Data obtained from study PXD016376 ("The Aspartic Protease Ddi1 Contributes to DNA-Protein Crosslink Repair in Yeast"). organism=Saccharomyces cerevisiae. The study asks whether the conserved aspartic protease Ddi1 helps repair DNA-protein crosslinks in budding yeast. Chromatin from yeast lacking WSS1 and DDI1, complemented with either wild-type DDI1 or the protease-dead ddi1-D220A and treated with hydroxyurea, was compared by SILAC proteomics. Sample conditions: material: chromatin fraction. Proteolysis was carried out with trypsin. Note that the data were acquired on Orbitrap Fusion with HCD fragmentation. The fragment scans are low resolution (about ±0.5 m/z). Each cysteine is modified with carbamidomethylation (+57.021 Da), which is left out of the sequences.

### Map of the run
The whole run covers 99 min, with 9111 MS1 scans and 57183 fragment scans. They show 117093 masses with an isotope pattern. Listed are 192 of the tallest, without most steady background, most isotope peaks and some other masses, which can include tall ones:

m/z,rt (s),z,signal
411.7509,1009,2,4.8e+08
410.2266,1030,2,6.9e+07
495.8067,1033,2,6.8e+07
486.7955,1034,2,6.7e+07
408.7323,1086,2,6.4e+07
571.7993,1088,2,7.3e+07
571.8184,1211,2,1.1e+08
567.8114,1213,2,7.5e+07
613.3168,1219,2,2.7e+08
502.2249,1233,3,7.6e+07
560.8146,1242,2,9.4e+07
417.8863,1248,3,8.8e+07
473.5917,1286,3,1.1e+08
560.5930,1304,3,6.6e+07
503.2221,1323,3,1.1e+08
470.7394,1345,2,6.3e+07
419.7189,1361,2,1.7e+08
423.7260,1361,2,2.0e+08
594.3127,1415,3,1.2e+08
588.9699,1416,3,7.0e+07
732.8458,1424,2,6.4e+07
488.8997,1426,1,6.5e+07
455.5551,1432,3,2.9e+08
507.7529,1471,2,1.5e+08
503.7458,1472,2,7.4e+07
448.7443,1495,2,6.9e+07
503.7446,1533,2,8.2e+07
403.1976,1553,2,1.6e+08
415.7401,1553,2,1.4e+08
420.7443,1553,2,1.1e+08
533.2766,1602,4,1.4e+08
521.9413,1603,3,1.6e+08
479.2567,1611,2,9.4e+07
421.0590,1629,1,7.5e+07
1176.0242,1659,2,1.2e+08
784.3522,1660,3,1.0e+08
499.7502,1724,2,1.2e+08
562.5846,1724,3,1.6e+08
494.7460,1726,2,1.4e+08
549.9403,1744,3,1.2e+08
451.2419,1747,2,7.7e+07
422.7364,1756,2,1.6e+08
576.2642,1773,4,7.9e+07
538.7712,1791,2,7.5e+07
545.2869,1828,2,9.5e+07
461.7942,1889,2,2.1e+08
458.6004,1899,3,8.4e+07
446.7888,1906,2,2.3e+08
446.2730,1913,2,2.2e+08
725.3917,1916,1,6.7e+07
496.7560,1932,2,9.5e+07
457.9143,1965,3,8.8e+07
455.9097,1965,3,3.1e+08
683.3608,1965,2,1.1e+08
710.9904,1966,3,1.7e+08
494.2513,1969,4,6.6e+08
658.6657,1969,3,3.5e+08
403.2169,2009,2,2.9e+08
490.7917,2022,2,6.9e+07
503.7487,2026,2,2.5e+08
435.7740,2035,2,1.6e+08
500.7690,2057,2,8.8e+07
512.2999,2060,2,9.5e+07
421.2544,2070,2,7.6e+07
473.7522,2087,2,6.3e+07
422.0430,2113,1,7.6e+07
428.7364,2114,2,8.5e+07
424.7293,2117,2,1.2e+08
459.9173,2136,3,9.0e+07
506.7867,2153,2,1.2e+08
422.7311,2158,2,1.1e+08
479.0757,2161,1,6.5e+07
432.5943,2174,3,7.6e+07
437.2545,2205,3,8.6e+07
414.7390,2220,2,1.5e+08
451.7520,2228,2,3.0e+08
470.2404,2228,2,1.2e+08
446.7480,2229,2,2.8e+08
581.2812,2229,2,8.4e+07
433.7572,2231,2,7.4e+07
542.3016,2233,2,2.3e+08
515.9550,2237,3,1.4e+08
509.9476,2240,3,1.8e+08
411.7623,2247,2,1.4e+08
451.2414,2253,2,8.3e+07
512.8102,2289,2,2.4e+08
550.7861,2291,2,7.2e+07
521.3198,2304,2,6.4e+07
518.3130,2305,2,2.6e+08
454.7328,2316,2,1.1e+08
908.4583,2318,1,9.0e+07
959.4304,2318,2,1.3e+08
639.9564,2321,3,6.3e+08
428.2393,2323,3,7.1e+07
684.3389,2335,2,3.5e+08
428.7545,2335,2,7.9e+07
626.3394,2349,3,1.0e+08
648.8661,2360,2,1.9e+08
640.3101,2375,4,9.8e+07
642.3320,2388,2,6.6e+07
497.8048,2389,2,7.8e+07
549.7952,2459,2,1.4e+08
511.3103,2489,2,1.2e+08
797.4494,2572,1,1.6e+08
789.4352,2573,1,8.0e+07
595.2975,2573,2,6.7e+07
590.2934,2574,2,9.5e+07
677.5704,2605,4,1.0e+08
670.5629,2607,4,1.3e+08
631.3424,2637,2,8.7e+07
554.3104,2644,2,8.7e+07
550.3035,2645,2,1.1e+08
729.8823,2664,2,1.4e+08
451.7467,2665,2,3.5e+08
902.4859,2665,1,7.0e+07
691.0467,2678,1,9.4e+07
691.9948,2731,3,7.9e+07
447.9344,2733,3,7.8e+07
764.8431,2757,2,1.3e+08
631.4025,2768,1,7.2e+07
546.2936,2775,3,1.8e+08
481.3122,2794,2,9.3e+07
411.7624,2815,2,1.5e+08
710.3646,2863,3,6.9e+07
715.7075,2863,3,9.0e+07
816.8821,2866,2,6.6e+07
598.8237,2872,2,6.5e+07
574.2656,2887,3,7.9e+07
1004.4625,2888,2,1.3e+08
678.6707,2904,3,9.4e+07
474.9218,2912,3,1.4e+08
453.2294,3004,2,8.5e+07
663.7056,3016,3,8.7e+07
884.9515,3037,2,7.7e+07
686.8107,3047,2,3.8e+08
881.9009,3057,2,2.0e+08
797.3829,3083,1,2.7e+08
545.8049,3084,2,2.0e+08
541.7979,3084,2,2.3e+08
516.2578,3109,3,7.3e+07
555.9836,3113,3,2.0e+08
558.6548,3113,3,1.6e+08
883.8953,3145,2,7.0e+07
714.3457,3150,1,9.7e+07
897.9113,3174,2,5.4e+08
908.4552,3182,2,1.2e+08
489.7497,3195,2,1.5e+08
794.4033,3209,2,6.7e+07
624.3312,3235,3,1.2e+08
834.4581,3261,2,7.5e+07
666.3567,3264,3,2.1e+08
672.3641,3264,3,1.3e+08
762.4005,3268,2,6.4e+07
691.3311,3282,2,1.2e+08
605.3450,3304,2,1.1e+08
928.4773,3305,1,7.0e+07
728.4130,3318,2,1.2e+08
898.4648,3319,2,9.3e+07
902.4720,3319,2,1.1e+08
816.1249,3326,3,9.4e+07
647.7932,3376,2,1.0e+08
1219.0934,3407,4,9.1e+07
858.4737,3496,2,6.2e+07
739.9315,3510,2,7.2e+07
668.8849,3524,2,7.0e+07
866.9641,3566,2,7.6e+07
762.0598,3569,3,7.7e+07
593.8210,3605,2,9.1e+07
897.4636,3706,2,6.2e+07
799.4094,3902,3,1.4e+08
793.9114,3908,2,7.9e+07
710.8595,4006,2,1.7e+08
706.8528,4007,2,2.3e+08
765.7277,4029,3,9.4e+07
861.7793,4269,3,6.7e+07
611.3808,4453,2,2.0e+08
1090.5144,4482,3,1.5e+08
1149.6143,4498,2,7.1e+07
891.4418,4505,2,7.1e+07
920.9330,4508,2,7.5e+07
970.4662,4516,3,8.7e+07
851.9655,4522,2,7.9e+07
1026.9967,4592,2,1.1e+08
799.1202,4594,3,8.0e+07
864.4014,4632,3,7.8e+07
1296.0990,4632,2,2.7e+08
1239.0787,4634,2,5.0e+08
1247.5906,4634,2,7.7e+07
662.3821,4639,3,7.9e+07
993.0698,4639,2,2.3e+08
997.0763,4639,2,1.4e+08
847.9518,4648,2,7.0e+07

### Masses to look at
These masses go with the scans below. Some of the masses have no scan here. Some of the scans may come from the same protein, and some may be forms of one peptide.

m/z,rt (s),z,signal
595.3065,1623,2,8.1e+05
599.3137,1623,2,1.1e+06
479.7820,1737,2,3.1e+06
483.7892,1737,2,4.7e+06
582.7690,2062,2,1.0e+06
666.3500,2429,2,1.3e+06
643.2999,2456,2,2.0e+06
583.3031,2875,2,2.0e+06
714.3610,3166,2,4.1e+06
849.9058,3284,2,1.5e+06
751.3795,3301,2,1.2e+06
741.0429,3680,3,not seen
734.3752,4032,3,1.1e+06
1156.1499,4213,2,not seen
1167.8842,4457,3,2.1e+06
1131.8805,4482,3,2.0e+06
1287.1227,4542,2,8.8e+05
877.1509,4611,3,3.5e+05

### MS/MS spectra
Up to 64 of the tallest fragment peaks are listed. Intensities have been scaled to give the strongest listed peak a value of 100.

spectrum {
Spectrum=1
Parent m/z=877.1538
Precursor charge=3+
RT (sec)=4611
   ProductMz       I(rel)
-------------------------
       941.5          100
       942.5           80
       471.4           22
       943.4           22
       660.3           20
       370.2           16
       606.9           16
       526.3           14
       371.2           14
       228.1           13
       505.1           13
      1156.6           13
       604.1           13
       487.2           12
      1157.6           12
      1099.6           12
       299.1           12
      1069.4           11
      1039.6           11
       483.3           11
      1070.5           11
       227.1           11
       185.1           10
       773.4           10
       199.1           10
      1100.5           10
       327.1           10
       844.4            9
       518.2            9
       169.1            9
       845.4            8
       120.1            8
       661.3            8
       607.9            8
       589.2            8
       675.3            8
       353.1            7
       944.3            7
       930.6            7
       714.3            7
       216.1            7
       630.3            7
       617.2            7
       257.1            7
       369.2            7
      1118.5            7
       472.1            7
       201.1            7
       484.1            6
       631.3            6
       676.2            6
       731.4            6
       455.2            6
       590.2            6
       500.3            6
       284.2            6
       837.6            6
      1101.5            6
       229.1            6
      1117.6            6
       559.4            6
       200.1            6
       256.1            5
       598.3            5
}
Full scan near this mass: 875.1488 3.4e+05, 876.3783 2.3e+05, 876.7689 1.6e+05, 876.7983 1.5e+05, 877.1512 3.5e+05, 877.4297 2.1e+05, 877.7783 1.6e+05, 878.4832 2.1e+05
Sequences that fit: no peptide assigned

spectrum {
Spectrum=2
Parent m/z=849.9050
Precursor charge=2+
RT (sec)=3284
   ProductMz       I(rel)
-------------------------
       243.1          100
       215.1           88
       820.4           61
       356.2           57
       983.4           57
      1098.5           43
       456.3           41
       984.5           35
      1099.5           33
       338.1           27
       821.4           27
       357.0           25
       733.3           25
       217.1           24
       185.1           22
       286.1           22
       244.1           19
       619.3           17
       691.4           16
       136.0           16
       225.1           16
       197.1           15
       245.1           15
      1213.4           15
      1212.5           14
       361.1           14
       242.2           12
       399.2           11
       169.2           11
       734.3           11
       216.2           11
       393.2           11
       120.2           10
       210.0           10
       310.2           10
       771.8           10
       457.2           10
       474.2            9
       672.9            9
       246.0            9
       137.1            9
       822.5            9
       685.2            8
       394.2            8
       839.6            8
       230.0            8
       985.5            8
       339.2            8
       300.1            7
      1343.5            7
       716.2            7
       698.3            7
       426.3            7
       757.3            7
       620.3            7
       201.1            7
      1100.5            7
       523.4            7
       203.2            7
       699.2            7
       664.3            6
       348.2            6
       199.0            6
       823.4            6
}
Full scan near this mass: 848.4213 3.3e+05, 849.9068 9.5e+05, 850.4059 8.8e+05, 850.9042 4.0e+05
Sequences that fit:
1. ELLMNDYSNYGLTR[Label:13C(6)15N(4)]	99%
Protein: Imidazole glycerol phosphate synthase hisHF (HIS7, P33734)
Assigned peaks:
mz,ion
136.0,imm Y
185.1,y1
215.1,a2
225.1,b2-H2O
243.1,b2
286.1,y2
338.1,b3-H2O
356.2,b3
399.2,y3
456.3,y4
457.2,y4 isotope
619.3,y5
620.3,y5 isotope
698.3,b6-H2O
733.3,y6
734.3,y6 isotope
820.4,y7
821.4,y7 isotope
983.4,y8
984.5,y8 isotope
1098.5,y9
1099.5,y9 isotope
1212.5,y10
1343.5,y11

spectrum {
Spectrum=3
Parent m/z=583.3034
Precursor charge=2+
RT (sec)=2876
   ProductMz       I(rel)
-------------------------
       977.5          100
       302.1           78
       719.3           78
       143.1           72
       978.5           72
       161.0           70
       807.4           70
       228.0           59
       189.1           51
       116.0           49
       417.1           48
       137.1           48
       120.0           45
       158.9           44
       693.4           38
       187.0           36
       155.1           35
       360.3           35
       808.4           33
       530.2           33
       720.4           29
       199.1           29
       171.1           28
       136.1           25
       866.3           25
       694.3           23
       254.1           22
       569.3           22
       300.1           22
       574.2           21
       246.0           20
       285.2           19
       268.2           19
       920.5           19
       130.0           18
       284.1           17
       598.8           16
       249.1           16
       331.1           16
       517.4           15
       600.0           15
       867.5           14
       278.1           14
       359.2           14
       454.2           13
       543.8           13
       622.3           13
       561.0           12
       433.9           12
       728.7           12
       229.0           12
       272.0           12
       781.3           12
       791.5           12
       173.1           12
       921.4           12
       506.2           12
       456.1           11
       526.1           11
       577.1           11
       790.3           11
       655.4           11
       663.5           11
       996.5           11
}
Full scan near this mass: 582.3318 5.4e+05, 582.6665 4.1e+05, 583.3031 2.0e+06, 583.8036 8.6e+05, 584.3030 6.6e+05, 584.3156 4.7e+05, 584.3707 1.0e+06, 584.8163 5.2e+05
Sequences that fit:
1. STGLNYIDFK[Label:13C(6)15N(2)]	99%
Protein: Imidazole glycerol phosphate synthase hisHF (HIS7, P33734)
Assigned peaks:
mz,ion
120.0,imm F
136.1,imm Y
137.1,y1-H2O
155.1,y1
161.0,a2
171.1,b2-H2O
189.1,b2
228.0,b3-H2O
246.0,b3
284.1,y2-H2O
302.1,y2
331.1,a4
359.2,b4
417.1,y3
456.1,b5-NH3
530.2,y4
574.2,precursor-H2O(2+)
693.4,y5
790.3,y6-NH3
807.4,y6
808.4,y6 isotope
920.5,y7
921.4,y7 isotope
977.5,y8
978.5,y8 isotope

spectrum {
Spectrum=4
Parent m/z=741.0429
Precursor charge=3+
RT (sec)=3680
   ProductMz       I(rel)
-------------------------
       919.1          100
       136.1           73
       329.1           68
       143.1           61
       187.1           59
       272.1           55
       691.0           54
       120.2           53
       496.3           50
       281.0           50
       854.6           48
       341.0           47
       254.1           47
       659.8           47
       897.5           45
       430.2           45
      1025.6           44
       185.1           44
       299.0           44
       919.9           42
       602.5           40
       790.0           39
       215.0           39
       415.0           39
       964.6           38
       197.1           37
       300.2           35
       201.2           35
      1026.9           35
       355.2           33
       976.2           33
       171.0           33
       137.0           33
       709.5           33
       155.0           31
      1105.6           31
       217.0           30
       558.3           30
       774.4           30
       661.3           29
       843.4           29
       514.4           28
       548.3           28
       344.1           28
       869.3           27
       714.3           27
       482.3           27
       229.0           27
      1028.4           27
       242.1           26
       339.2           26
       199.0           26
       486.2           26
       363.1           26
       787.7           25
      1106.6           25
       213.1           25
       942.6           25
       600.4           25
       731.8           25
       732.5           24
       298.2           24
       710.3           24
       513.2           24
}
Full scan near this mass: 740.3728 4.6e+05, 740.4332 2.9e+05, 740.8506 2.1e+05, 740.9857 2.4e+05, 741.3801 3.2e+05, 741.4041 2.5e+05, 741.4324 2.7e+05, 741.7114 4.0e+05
Sequences that fit:
1. GLTLEEVNEMYVEGVKPWK	99%
Protein: High-affinity glucose transporter HXT2 (HXT2, P23585)
Assigned peaks:
mz,ion
136.1,imm Y
143.1,a2
171.0,b2
272.1,b3
430.2,y3
514.4,b5
558.3,y4
714.3,y6
790.0,y13(2+)
843.4,y7
854.6,y14(2+)
919.1,y15(2+)
942.6,y8
1105.6,y9
1106.6,y9 isotope

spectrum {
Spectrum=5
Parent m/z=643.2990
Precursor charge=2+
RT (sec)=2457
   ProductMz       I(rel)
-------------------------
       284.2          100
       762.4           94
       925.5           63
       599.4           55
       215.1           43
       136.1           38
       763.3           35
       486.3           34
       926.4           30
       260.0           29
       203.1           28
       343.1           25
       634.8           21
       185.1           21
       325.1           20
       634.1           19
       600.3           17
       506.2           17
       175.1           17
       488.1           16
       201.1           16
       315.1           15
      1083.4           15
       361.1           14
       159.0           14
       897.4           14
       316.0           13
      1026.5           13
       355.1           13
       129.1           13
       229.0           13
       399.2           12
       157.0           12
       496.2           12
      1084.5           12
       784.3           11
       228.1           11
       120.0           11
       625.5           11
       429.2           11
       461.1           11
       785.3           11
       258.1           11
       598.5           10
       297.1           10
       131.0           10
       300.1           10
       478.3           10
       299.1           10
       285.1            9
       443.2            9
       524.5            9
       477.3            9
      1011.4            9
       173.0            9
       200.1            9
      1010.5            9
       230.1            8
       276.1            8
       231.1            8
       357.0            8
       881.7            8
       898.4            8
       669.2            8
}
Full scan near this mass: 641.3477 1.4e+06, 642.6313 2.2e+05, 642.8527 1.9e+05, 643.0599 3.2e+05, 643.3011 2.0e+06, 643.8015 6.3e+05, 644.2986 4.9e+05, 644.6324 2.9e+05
Sequences that fit:
1. SDGTYYLSDVR[Label:13C(6)15N(4)]	99%
Protein: High-affinity glucose transporter HXT2 (HXT2, P23585)
Assigned peaks:
mz,ion
136.1,imm Y
175.1,a2
185.1,y1
203.1,b2
260.0,b3
284.2,y2
300.1,y5(2+)
343.1,b4-H2O
361.1,b4
399.2,y3
486.3,y4
496.2,a5
506.2,b5-H2O
599.4,y5
600.3,y5 isotope
634.1,precursor-H2O(2+)
669.2,b6-H2O
762.4,y6
763.3,y6 isotope
925.5,y7
926.4,y7 isotope
1026.5,y8
1083.4,y9 or b10-H2O

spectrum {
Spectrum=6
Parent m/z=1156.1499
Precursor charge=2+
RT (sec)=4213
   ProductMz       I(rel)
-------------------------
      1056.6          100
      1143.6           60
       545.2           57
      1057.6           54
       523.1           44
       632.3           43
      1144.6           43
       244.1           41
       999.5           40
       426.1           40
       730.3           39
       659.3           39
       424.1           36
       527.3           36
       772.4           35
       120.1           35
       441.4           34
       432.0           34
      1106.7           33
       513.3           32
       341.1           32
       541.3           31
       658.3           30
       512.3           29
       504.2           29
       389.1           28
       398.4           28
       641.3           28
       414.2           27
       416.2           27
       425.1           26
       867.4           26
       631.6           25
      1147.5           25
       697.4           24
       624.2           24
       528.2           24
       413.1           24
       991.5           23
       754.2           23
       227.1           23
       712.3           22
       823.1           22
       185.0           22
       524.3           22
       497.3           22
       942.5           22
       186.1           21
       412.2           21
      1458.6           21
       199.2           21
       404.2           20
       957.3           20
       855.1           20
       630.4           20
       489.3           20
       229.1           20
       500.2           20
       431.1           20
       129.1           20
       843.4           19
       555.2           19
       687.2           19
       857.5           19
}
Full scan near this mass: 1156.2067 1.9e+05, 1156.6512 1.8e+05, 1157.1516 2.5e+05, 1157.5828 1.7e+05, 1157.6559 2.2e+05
Sequences that fit:
1. IISGMGVGGIAVLSPTLISETAPK	90%
Protein: High-affinity glucose transporter HXT2 (HXT2, P23585)
Assigned peaks:
mz,ion
129.1,y1-H2O
199.2,a2
227.1,b2 or y2-NH3
244.1,y2
416.2,y4
527.3,y5-H2O
541.3,b6-H2O
545.2,y5
630.4,a7
632.3,y6
641.3,b7-NH3
658.3,b7
697.4,b8-H2O
772.4,b9
857.5,a10
867.4,b10-H2O
942.5,y9-NH3
999.5,y21(2+)
1056.6,y10
1057.6,y10 isotope
1143.6,y11
1144.6,y11 isotope

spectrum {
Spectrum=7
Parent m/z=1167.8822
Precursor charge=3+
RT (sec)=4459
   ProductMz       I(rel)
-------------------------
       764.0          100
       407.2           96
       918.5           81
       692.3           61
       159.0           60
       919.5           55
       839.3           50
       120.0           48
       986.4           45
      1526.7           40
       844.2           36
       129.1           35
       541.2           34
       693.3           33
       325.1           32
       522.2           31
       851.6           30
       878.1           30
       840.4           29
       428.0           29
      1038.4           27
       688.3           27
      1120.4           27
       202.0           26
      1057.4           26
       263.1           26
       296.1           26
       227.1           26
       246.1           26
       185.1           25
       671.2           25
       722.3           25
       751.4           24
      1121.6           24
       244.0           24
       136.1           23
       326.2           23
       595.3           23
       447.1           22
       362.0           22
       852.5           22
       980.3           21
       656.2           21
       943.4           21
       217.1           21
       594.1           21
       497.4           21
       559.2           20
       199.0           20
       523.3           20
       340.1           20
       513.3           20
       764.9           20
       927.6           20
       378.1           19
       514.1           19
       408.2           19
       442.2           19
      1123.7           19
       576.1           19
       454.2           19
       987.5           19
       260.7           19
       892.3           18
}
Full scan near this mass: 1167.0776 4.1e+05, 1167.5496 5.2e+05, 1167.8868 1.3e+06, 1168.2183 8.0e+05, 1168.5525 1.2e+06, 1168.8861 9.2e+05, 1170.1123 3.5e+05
Sequences that fit:
1. FDDSEKPVPEIGWNSCIPSENLFFGLDPYK at M+1	85%
2. FDDSEKPVPEIGWN[Deamidated]SCIPSENLFFGLDPYK	5%
Protein: Imidazole glycerol phosphate synthase hisHF (HIS7, P33734)
Assigned peaks (top candidate):
mz,ion
120.0,imm F
129.1,y1-H2O
136.1,imm Y
159.0,imm W
263.1,b2
378.1,b3
407.2,y3
408.2,y3 isotope
447.1,b4-H2O
522.2,y4
576.1,b5-H2O
594.1,b5
692.3,y6
693.3,y6 isotope
722.3,b6
764.0,y13(2+)
839.3,y7
840.4,y7 isotope
851.6,b15(2+)
918.5,b8
919.5,b8 isotope
986.4,y8
987.5,y8 isotope
1526.7,y13

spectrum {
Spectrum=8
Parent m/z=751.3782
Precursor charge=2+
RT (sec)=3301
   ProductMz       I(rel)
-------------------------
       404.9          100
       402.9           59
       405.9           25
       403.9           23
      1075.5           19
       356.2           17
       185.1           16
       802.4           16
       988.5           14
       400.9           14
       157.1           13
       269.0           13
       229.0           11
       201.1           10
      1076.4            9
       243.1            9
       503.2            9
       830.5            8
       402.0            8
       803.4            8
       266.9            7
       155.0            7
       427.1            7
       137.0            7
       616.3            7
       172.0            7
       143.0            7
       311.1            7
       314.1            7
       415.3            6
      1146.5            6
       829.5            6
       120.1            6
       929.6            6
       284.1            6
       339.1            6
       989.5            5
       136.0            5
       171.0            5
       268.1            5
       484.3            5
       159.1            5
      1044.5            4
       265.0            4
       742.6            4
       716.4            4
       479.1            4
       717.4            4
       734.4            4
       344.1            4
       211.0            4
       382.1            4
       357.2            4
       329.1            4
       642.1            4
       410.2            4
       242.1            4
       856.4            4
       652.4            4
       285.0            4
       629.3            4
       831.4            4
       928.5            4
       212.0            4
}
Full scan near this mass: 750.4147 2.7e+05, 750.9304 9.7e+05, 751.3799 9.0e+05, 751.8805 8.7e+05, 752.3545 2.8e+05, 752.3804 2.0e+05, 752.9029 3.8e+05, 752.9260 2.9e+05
Sequences that fit:
1. LAGNASWGELFSNK[Label:13C(6)15N(2)]	99%
Protein: High-affinity glucose transporter HXT2 (HXT2, P23585)
Assigned peaks:
mz,ion
120.1,imm F
137.0,y1-H2O
155.0,y1
157.1,a2
159.1,imm W
185.1,b2
242.1,b3
269.0,y2
356.2,b4 or y3
410.2,b5-NH3
427.1,b5
503.2,y4
616.3,y5
802.4,y7
803.4,y7 isotope
988.5,y8
989.5,y8 isotope
1075.5,y9
1076.4,y9 isotope

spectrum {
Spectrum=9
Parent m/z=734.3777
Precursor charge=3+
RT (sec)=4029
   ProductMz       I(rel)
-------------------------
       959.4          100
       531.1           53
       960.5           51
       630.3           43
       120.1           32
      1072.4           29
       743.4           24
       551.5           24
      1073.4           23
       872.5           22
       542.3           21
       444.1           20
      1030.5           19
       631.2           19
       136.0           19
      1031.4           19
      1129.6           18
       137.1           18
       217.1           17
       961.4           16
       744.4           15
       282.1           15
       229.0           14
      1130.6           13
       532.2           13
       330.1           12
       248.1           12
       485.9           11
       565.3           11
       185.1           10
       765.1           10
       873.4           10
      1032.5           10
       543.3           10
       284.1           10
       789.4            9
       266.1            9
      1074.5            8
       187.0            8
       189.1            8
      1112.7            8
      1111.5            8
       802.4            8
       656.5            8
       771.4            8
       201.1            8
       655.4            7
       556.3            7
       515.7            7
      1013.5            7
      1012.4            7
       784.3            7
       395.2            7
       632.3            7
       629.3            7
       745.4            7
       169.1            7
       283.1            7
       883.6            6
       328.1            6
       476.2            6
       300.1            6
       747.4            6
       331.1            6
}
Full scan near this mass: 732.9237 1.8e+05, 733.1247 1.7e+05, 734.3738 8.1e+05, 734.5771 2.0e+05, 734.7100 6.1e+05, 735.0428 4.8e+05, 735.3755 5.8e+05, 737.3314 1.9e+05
Sequences that fit:
1. EK[Label:13C(6)15N(2)]FELFGGNVISELVSCEK[Label:13C(6)15N(2)]	99%
Protein: Hsp90 co-chaperone AHA1 (AHA1, Q12449)
Assigned peaks:
mz,ion
120.1,imm F
248.1,b2-H2O
266.1,b2 or y2-H2O
284.1,y2
328.1,b5(2+)
395.2,b3-H2O
444.1,y3
515.7,b9(2+)
531.1,y4
532.2,y4 isotope
542.3,b4
543.3,b4 isotope
556.3,b10-H2O(2+)
565.3,b10(2+)
630.3,y5
631.2,y5 isotope
655.4,b5
656.5,b12-H2O(2+)
743.4,y6
784.3,b6-H2O
802.4,b6
872.5,y7
873.4,y7 isotope
959.4,y8
960.5,y8 isotope
1012.4,b9-H2O
1013.5,b9-NH3
1030.5,b9
1072.4,y9
1073.4,y9 isotope
1111.5,b10-H2O
1129.6,b10
1130.6,b10 isotope

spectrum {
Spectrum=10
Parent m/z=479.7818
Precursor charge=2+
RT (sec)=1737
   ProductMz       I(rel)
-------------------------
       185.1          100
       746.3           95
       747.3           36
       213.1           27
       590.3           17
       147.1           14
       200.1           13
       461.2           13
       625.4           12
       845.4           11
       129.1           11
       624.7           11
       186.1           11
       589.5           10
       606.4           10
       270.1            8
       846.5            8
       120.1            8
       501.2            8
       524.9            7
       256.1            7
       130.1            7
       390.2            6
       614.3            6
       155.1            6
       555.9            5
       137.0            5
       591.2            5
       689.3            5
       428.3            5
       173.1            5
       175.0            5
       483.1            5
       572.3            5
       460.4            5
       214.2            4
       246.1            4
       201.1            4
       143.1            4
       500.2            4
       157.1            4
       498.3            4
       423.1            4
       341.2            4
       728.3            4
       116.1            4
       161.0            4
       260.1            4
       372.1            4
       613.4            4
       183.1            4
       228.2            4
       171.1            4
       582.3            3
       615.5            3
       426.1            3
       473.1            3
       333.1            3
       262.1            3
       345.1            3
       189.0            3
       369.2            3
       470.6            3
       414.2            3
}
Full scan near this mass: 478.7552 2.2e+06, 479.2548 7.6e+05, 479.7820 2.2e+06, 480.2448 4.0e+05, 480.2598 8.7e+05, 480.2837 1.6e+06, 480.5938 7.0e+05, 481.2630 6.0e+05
Sequences that fit:
1. LVGVEAGSVK	99%
Protein: Hsp90 co-chaperone AHA1 (AHA1, Q12449)
Assigned peaks:
mz,ion
129.1,y1-H2O
147.1,y1
185.1,a2
213.1,b2
228.2,y2-H2O
246.1,y2
270.1,b3
333.1,y3
341.2,a4
369.2,b4
390.2,y4
461.2,y5
498.3,b5
572.3,y6-H2O
590.3,y6
591.2,y6 isotope
689.3,y7
728.3,y8-H2O
746.3,y8
747.3,y8 isotope
845.4,y9

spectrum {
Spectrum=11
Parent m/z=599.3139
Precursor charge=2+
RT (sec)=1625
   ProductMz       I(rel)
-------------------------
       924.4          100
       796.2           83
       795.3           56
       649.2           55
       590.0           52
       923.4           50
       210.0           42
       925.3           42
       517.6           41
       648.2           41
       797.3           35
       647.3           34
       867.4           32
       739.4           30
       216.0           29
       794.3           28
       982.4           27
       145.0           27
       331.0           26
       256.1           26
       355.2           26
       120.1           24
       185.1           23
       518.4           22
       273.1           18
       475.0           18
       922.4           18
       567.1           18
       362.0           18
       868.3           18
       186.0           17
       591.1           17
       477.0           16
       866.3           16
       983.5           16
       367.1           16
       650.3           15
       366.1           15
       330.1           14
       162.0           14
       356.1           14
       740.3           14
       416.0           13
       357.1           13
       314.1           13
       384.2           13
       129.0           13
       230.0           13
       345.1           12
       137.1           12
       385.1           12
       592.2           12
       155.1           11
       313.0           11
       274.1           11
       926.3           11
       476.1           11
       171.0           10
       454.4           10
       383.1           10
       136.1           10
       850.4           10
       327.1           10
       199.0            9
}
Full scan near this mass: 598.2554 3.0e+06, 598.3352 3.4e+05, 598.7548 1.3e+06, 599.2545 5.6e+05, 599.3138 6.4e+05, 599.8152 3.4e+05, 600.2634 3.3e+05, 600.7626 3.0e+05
Sequences that fit:
1. TNDQGDLVVTK[Label:13C(6)15N(2)]	99%
Protein: Imidazole glycerol phosphate synthase hisHF (HIS7, P33734)
Assigned peaks:
mz,ion
137.1,y1-H2O
155.1,y1
199.0,b2-NH3
216.0,b2
256.1,y2
313.0,b3-H2O
314.1,b3-NH3
331.0,b3
355.2,y3
454.4,y4
590.0,precursor-H2O(2+)
739.4,y7
740.3,y7 isotope
850.4,y8-NH3
867.4,y8
868.3,y8 isotope
924.4,b9-H2O
925.3,b9-H2O isotope
982.4,y9
983.5,y9 isotope

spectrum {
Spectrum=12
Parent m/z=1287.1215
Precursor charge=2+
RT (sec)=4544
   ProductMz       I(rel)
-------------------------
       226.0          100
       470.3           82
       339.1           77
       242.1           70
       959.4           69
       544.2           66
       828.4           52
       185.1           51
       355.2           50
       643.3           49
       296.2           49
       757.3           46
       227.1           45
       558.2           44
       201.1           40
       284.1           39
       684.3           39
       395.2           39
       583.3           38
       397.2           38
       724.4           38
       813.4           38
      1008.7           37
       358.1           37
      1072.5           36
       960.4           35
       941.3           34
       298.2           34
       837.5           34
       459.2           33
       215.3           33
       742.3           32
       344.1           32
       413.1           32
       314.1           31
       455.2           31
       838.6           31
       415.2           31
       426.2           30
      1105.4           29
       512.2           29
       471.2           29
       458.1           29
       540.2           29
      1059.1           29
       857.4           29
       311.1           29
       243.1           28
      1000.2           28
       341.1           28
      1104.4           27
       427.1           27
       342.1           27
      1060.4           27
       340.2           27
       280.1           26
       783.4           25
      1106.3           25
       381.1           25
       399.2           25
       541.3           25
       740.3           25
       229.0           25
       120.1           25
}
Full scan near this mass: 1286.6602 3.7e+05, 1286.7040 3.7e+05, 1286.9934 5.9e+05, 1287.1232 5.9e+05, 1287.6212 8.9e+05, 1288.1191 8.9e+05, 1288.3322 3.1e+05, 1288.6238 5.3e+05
Sequences that fit:
1. VTIEDPSIVAEMDTIMANVETER[Label:13C(6)15N(4)]	99%
Protein: High-affinity glucose transporter HXT2 (HXT2, P23585)
Assigned peaks:
mz,ion
185.1,y1
201.1,b2
296.2,b3-H2O
314.1,y2
415.2,y3
540.2,b5-H2O
544.2,y4
558.2,b5
643.3,y5
740.3,y6-NH3
742.3,b7
757.3,y6
828.4,y7
959.4,y8
960.4,y8 isotope
1008.7,y18(2+)
1072.5,y9

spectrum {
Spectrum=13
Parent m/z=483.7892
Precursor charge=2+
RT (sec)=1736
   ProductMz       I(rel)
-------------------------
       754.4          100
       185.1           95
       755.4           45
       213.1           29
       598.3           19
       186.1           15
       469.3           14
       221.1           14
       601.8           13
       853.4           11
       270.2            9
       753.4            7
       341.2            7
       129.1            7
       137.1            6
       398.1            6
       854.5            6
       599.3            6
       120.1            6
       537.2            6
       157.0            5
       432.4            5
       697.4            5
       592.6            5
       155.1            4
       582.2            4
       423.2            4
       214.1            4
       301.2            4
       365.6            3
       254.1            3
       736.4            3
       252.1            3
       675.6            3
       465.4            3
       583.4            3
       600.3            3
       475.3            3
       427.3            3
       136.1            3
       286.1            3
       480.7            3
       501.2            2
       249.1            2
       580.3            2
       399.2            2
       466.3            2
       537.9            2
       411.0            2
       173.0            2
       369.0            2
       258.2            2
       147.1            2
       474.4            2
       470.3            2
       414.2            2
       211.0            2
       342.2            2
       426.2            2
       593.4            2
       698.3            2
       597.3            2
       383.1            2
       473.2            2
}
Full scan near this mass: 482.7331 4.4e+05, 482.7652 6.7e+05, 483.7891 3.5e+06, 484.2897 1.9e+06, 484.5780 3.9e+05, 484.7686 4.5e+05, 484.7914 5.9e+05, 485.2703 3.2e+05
Against scan 10, this peptide measures about 8.01 Da heavier. Shared peaks include scan 10's b2 and b3. Shifted by that mass: scan 10's y1 to 155.1, y2 to 254.1, y4 to 398.1, y5 to 469.3, y6 to 598.3.
Sequences that fit:
1. LVGVEAGSVK[Label:13C(6)15N(2)]	99%
Protein: Hsp90 co-chaperone AHA1 (AHA1, Q12449)
Assigned peaks:
mz,ion
137.1,y1-H2O
155.1,y1
185.1,a2
213.1,b2
252.1,b3-H2O
254.1,y2
270.2,b3
398.1,y4
399.2,y4 isotope
427.3,y9(2+)
469.3,y5
580.3,y6-H2O
598.3,y6
599.3,y6 isotope
697.4,y7
698.3,y7 isotope
736.4,y8-H2O
754.4,y8
755.4,y8 isotope
853.4,y9
854.5,y9 isotope

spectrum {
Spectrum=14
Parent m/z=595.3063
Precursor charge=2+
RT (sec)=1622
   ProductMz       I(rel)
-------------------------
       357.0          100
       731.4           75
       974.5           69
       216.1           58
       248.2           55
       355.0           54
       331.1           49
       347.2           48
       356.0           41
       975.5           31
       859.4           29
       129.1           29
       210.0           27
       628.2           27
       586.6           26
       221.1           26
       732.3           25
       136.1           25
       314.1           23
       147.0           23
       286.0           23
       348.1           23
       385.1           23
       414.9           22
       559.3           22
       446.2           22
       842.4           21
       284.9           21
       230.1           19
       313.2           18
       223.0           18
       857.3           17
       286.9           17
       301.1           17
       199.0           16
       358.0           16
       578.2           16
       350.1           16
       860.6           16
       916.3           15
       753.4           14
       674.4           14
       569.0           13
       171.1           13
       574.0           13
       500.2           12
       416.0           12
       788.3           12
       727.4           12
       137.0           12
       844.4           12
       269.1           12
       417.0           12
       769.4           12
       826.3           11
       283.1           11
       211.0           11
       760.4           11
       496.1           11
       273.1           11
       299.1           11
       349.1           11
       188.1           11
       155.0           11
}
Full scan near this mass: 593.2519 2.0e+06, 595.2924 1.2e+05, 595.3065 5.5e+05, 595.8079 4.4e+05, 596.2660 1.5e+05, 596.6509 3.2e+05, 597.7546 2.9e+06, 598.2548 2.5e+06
Against scan 11, the neutral mass is about 8.02 Da lighter. Recurring here: scan 11's b2 and b3. Shifted by that mass: that scan's y1 to 147.0, y2 to 248.2, y3 to 347.2, y4 to 446.2, y7 to 731.4.
Sequences that fit:
1. TNDQGDLVVTK	99%
Protein: Imidazole glycerol phosphate synthase hisHF (HIS7, P33734)
Assigned peaks:
mz,ion
129.1,y1-H2O
147.0,y1
188.1,a2
199.0,b2-NH3
216.1,b2
230.1,y2-H2O
248.2,y2
314.1,b3-NH3
331.1,b3
347.2,y3
446.2,y4
559.3,y5
674.4,y6
731.4,y7
732.3,y7 isotope
826.3,b8-NH3
842.4,y8-NH3
859.4,y8
860.6,y8 isotope
974.5,y9
975.5,y9 isotope

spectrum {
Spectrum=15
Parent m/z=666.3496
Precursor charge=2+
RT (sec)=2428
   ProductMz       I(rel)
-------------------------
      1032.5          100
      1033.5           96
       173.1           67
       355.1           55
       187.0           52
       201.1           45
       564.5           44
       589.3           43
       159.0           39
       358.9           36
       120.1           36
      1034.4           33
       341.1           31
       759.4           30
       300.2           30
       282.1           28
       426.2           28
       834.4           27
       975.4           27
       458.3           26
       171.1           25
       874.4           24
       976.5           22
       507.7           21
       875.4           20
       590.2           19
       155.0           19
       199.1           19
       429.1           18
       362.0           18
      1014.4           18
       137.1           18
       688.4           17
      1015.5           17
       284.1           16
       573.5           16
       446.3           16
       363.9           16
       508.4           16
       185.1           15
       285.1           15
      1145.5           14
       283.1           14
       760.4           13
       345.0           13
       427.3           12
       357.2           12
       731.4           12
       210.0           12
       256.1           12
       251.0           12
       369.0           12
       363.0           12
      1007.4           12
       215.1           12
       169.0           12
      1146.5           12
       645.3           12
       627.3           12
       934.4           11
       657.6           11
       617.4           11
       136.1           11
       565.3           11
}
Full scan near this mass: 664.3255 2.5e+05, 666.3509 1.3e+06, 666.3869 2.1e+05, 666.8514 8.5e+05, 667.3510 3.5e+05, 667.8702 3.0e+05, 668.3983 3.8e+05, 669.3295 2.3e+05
Sequences that fit:
1. VSIGTDAVYAAEK[Label:13C(6)15N(2)]	99%
Protein: Imidazole glycerol phosphate synthase hisHF (HIS7, P33734)
Assigned peaks:
mz,ion
136.1,imm Y
137.1,y1-H2O
155.0,y1
159.0,a2
169.0,b2-H2O
187.0,b2
282.1,b3-H2O
284.1,y2
300.2,b3
355.1,y3
357.2,b4
426.2,y4
458.3,b5
573.5,y11(2+)
589.3,y5
590.2,y5 isotope
657.6,precursor-H2O(2+)
688.4,y6
759.4,y7
760.4,y7 isotope
874.4,y8
975.4,y9
1014.4,y10-H2O
1032.5,y10
1145.5,y11
1146.5,y11 isotope

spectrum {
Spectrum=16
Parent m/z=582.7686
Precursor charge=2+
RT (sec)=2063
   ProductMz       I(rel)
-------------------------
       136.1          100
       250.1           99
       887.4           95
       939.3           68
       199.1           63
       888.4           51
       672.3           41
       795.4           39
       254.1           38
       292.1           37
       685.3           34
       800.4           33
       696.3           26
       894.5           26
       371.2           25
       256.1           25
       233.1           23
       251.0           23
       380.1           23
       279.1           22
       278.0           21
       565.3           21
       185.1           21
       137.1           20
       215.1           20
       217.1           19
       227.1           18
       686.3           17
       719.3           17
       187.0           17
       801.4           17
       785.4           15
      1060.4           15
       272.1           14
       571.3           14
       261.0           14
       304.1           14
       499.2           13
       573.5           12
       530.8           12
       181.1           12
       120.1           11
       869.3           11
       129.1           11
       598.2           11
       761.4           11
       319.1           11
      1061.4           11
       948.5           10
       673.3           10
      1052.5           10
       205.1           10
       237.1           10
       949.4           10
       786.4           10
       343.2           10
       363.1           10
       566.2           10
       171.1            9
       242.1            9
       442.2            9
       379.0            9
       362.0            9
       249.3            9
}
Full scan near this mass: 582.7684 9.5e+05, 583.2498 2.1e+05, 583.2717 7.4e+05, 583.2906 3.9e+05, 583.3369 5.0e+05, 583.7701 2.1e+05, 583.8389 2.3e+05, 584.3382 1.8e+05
Sequences that fit:
1. DYSNSVQWR[Label:13C(6)15N(4)]	80%
Protein: High-affinity glucose transporter HXT2 (HXT2, P23585), if the peptide is right
Assigned peaks:
mz,ion
136.1,imm Y
185.1,y1
261.0,b2-H2O
279.1,b2
343.2,y5(2+)
371.2,y2
499.2,y3
598.2,y4
685.3,y5
686.3,y5 isotope
869.3,y7-NH3

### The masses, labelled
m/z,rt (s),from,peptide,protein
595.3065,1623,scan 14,TNDQGDLVVTK,HIS7
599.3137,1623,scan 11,TNDQGDLVVTK[Label:13C(6)15N(2)],HIS7
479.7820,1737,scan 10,LVGVEAGSVK,AHA1
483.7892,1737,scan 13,LVGVEAGSVK[Label:13C(6)15N(2)],AHA1
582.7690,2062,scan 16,DYSNSVQWR[Label:13C(6)15N(4)] (uncertain),"HXT2, if the peptide is right"
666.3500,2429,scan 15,VSIGTDAVYAAEK[Label:13C(6)15N(2)],HIS7
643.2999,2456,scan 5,SDGTYYLSDVR[Label:13C(6)15N(4)],HXT2
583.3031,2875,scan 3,STGLNYIDFK[Label:13C(6)15N(2)],HIS7
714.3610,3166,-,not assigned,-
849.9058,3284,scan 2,ELLMNDYSNYGLTR[Label:13C(6)15N(4)],HIS7
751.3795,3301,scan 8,LAGNASWGELFSNK[Label:13C(6)15N(2)],HXT2
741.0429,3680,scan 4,GLTLEEVNEMYVEGVKPWK,HXT2
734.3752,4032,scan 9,EK[Label:13C(6)15N(2)]FELFGGNVISELVSCEK[Label:13C(6)15N(2)],AHA1
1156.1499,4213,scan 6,IISGMGVGGIAVLSPTLISETAPK,HXT2
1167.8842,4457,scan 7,FDDSEKPVPEIGWNSCIPSENLFFGLDPYK at M+1,HIS7
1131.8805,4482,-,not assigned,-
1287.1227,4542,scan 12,VTIEDPSIVAEMDTIMANVETER[Label:13C(6)15N(4)],HXT2
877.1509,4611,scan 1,not assigned,-

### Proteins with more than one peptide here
- Scans 2, 3, 7, 11, 14 and 15: 5 peptides of Imidazole glycerol phosphate synthase hisHF (HIS7, P33734). These scans cover residues 99-108, 112-141, 225-238, 248-258 and 361-373 of its 552 residues.
- Scans 4, 5, 6, 8 and 12: 5 peptides of High-affinity glucose transporter HXT2 (HXT2, P23585). These scans cover residues 95-105, 166-189, 273-309 and 509-527 of its 541 residues. Scan 16 may belong here too.
- Scans 9, 10 and 13: 2 peptides of Hsp90 co-chaperone AHA1 (AHA1, Q12449). These scans cover residues 28-37 and 259-277 of its 350 residues.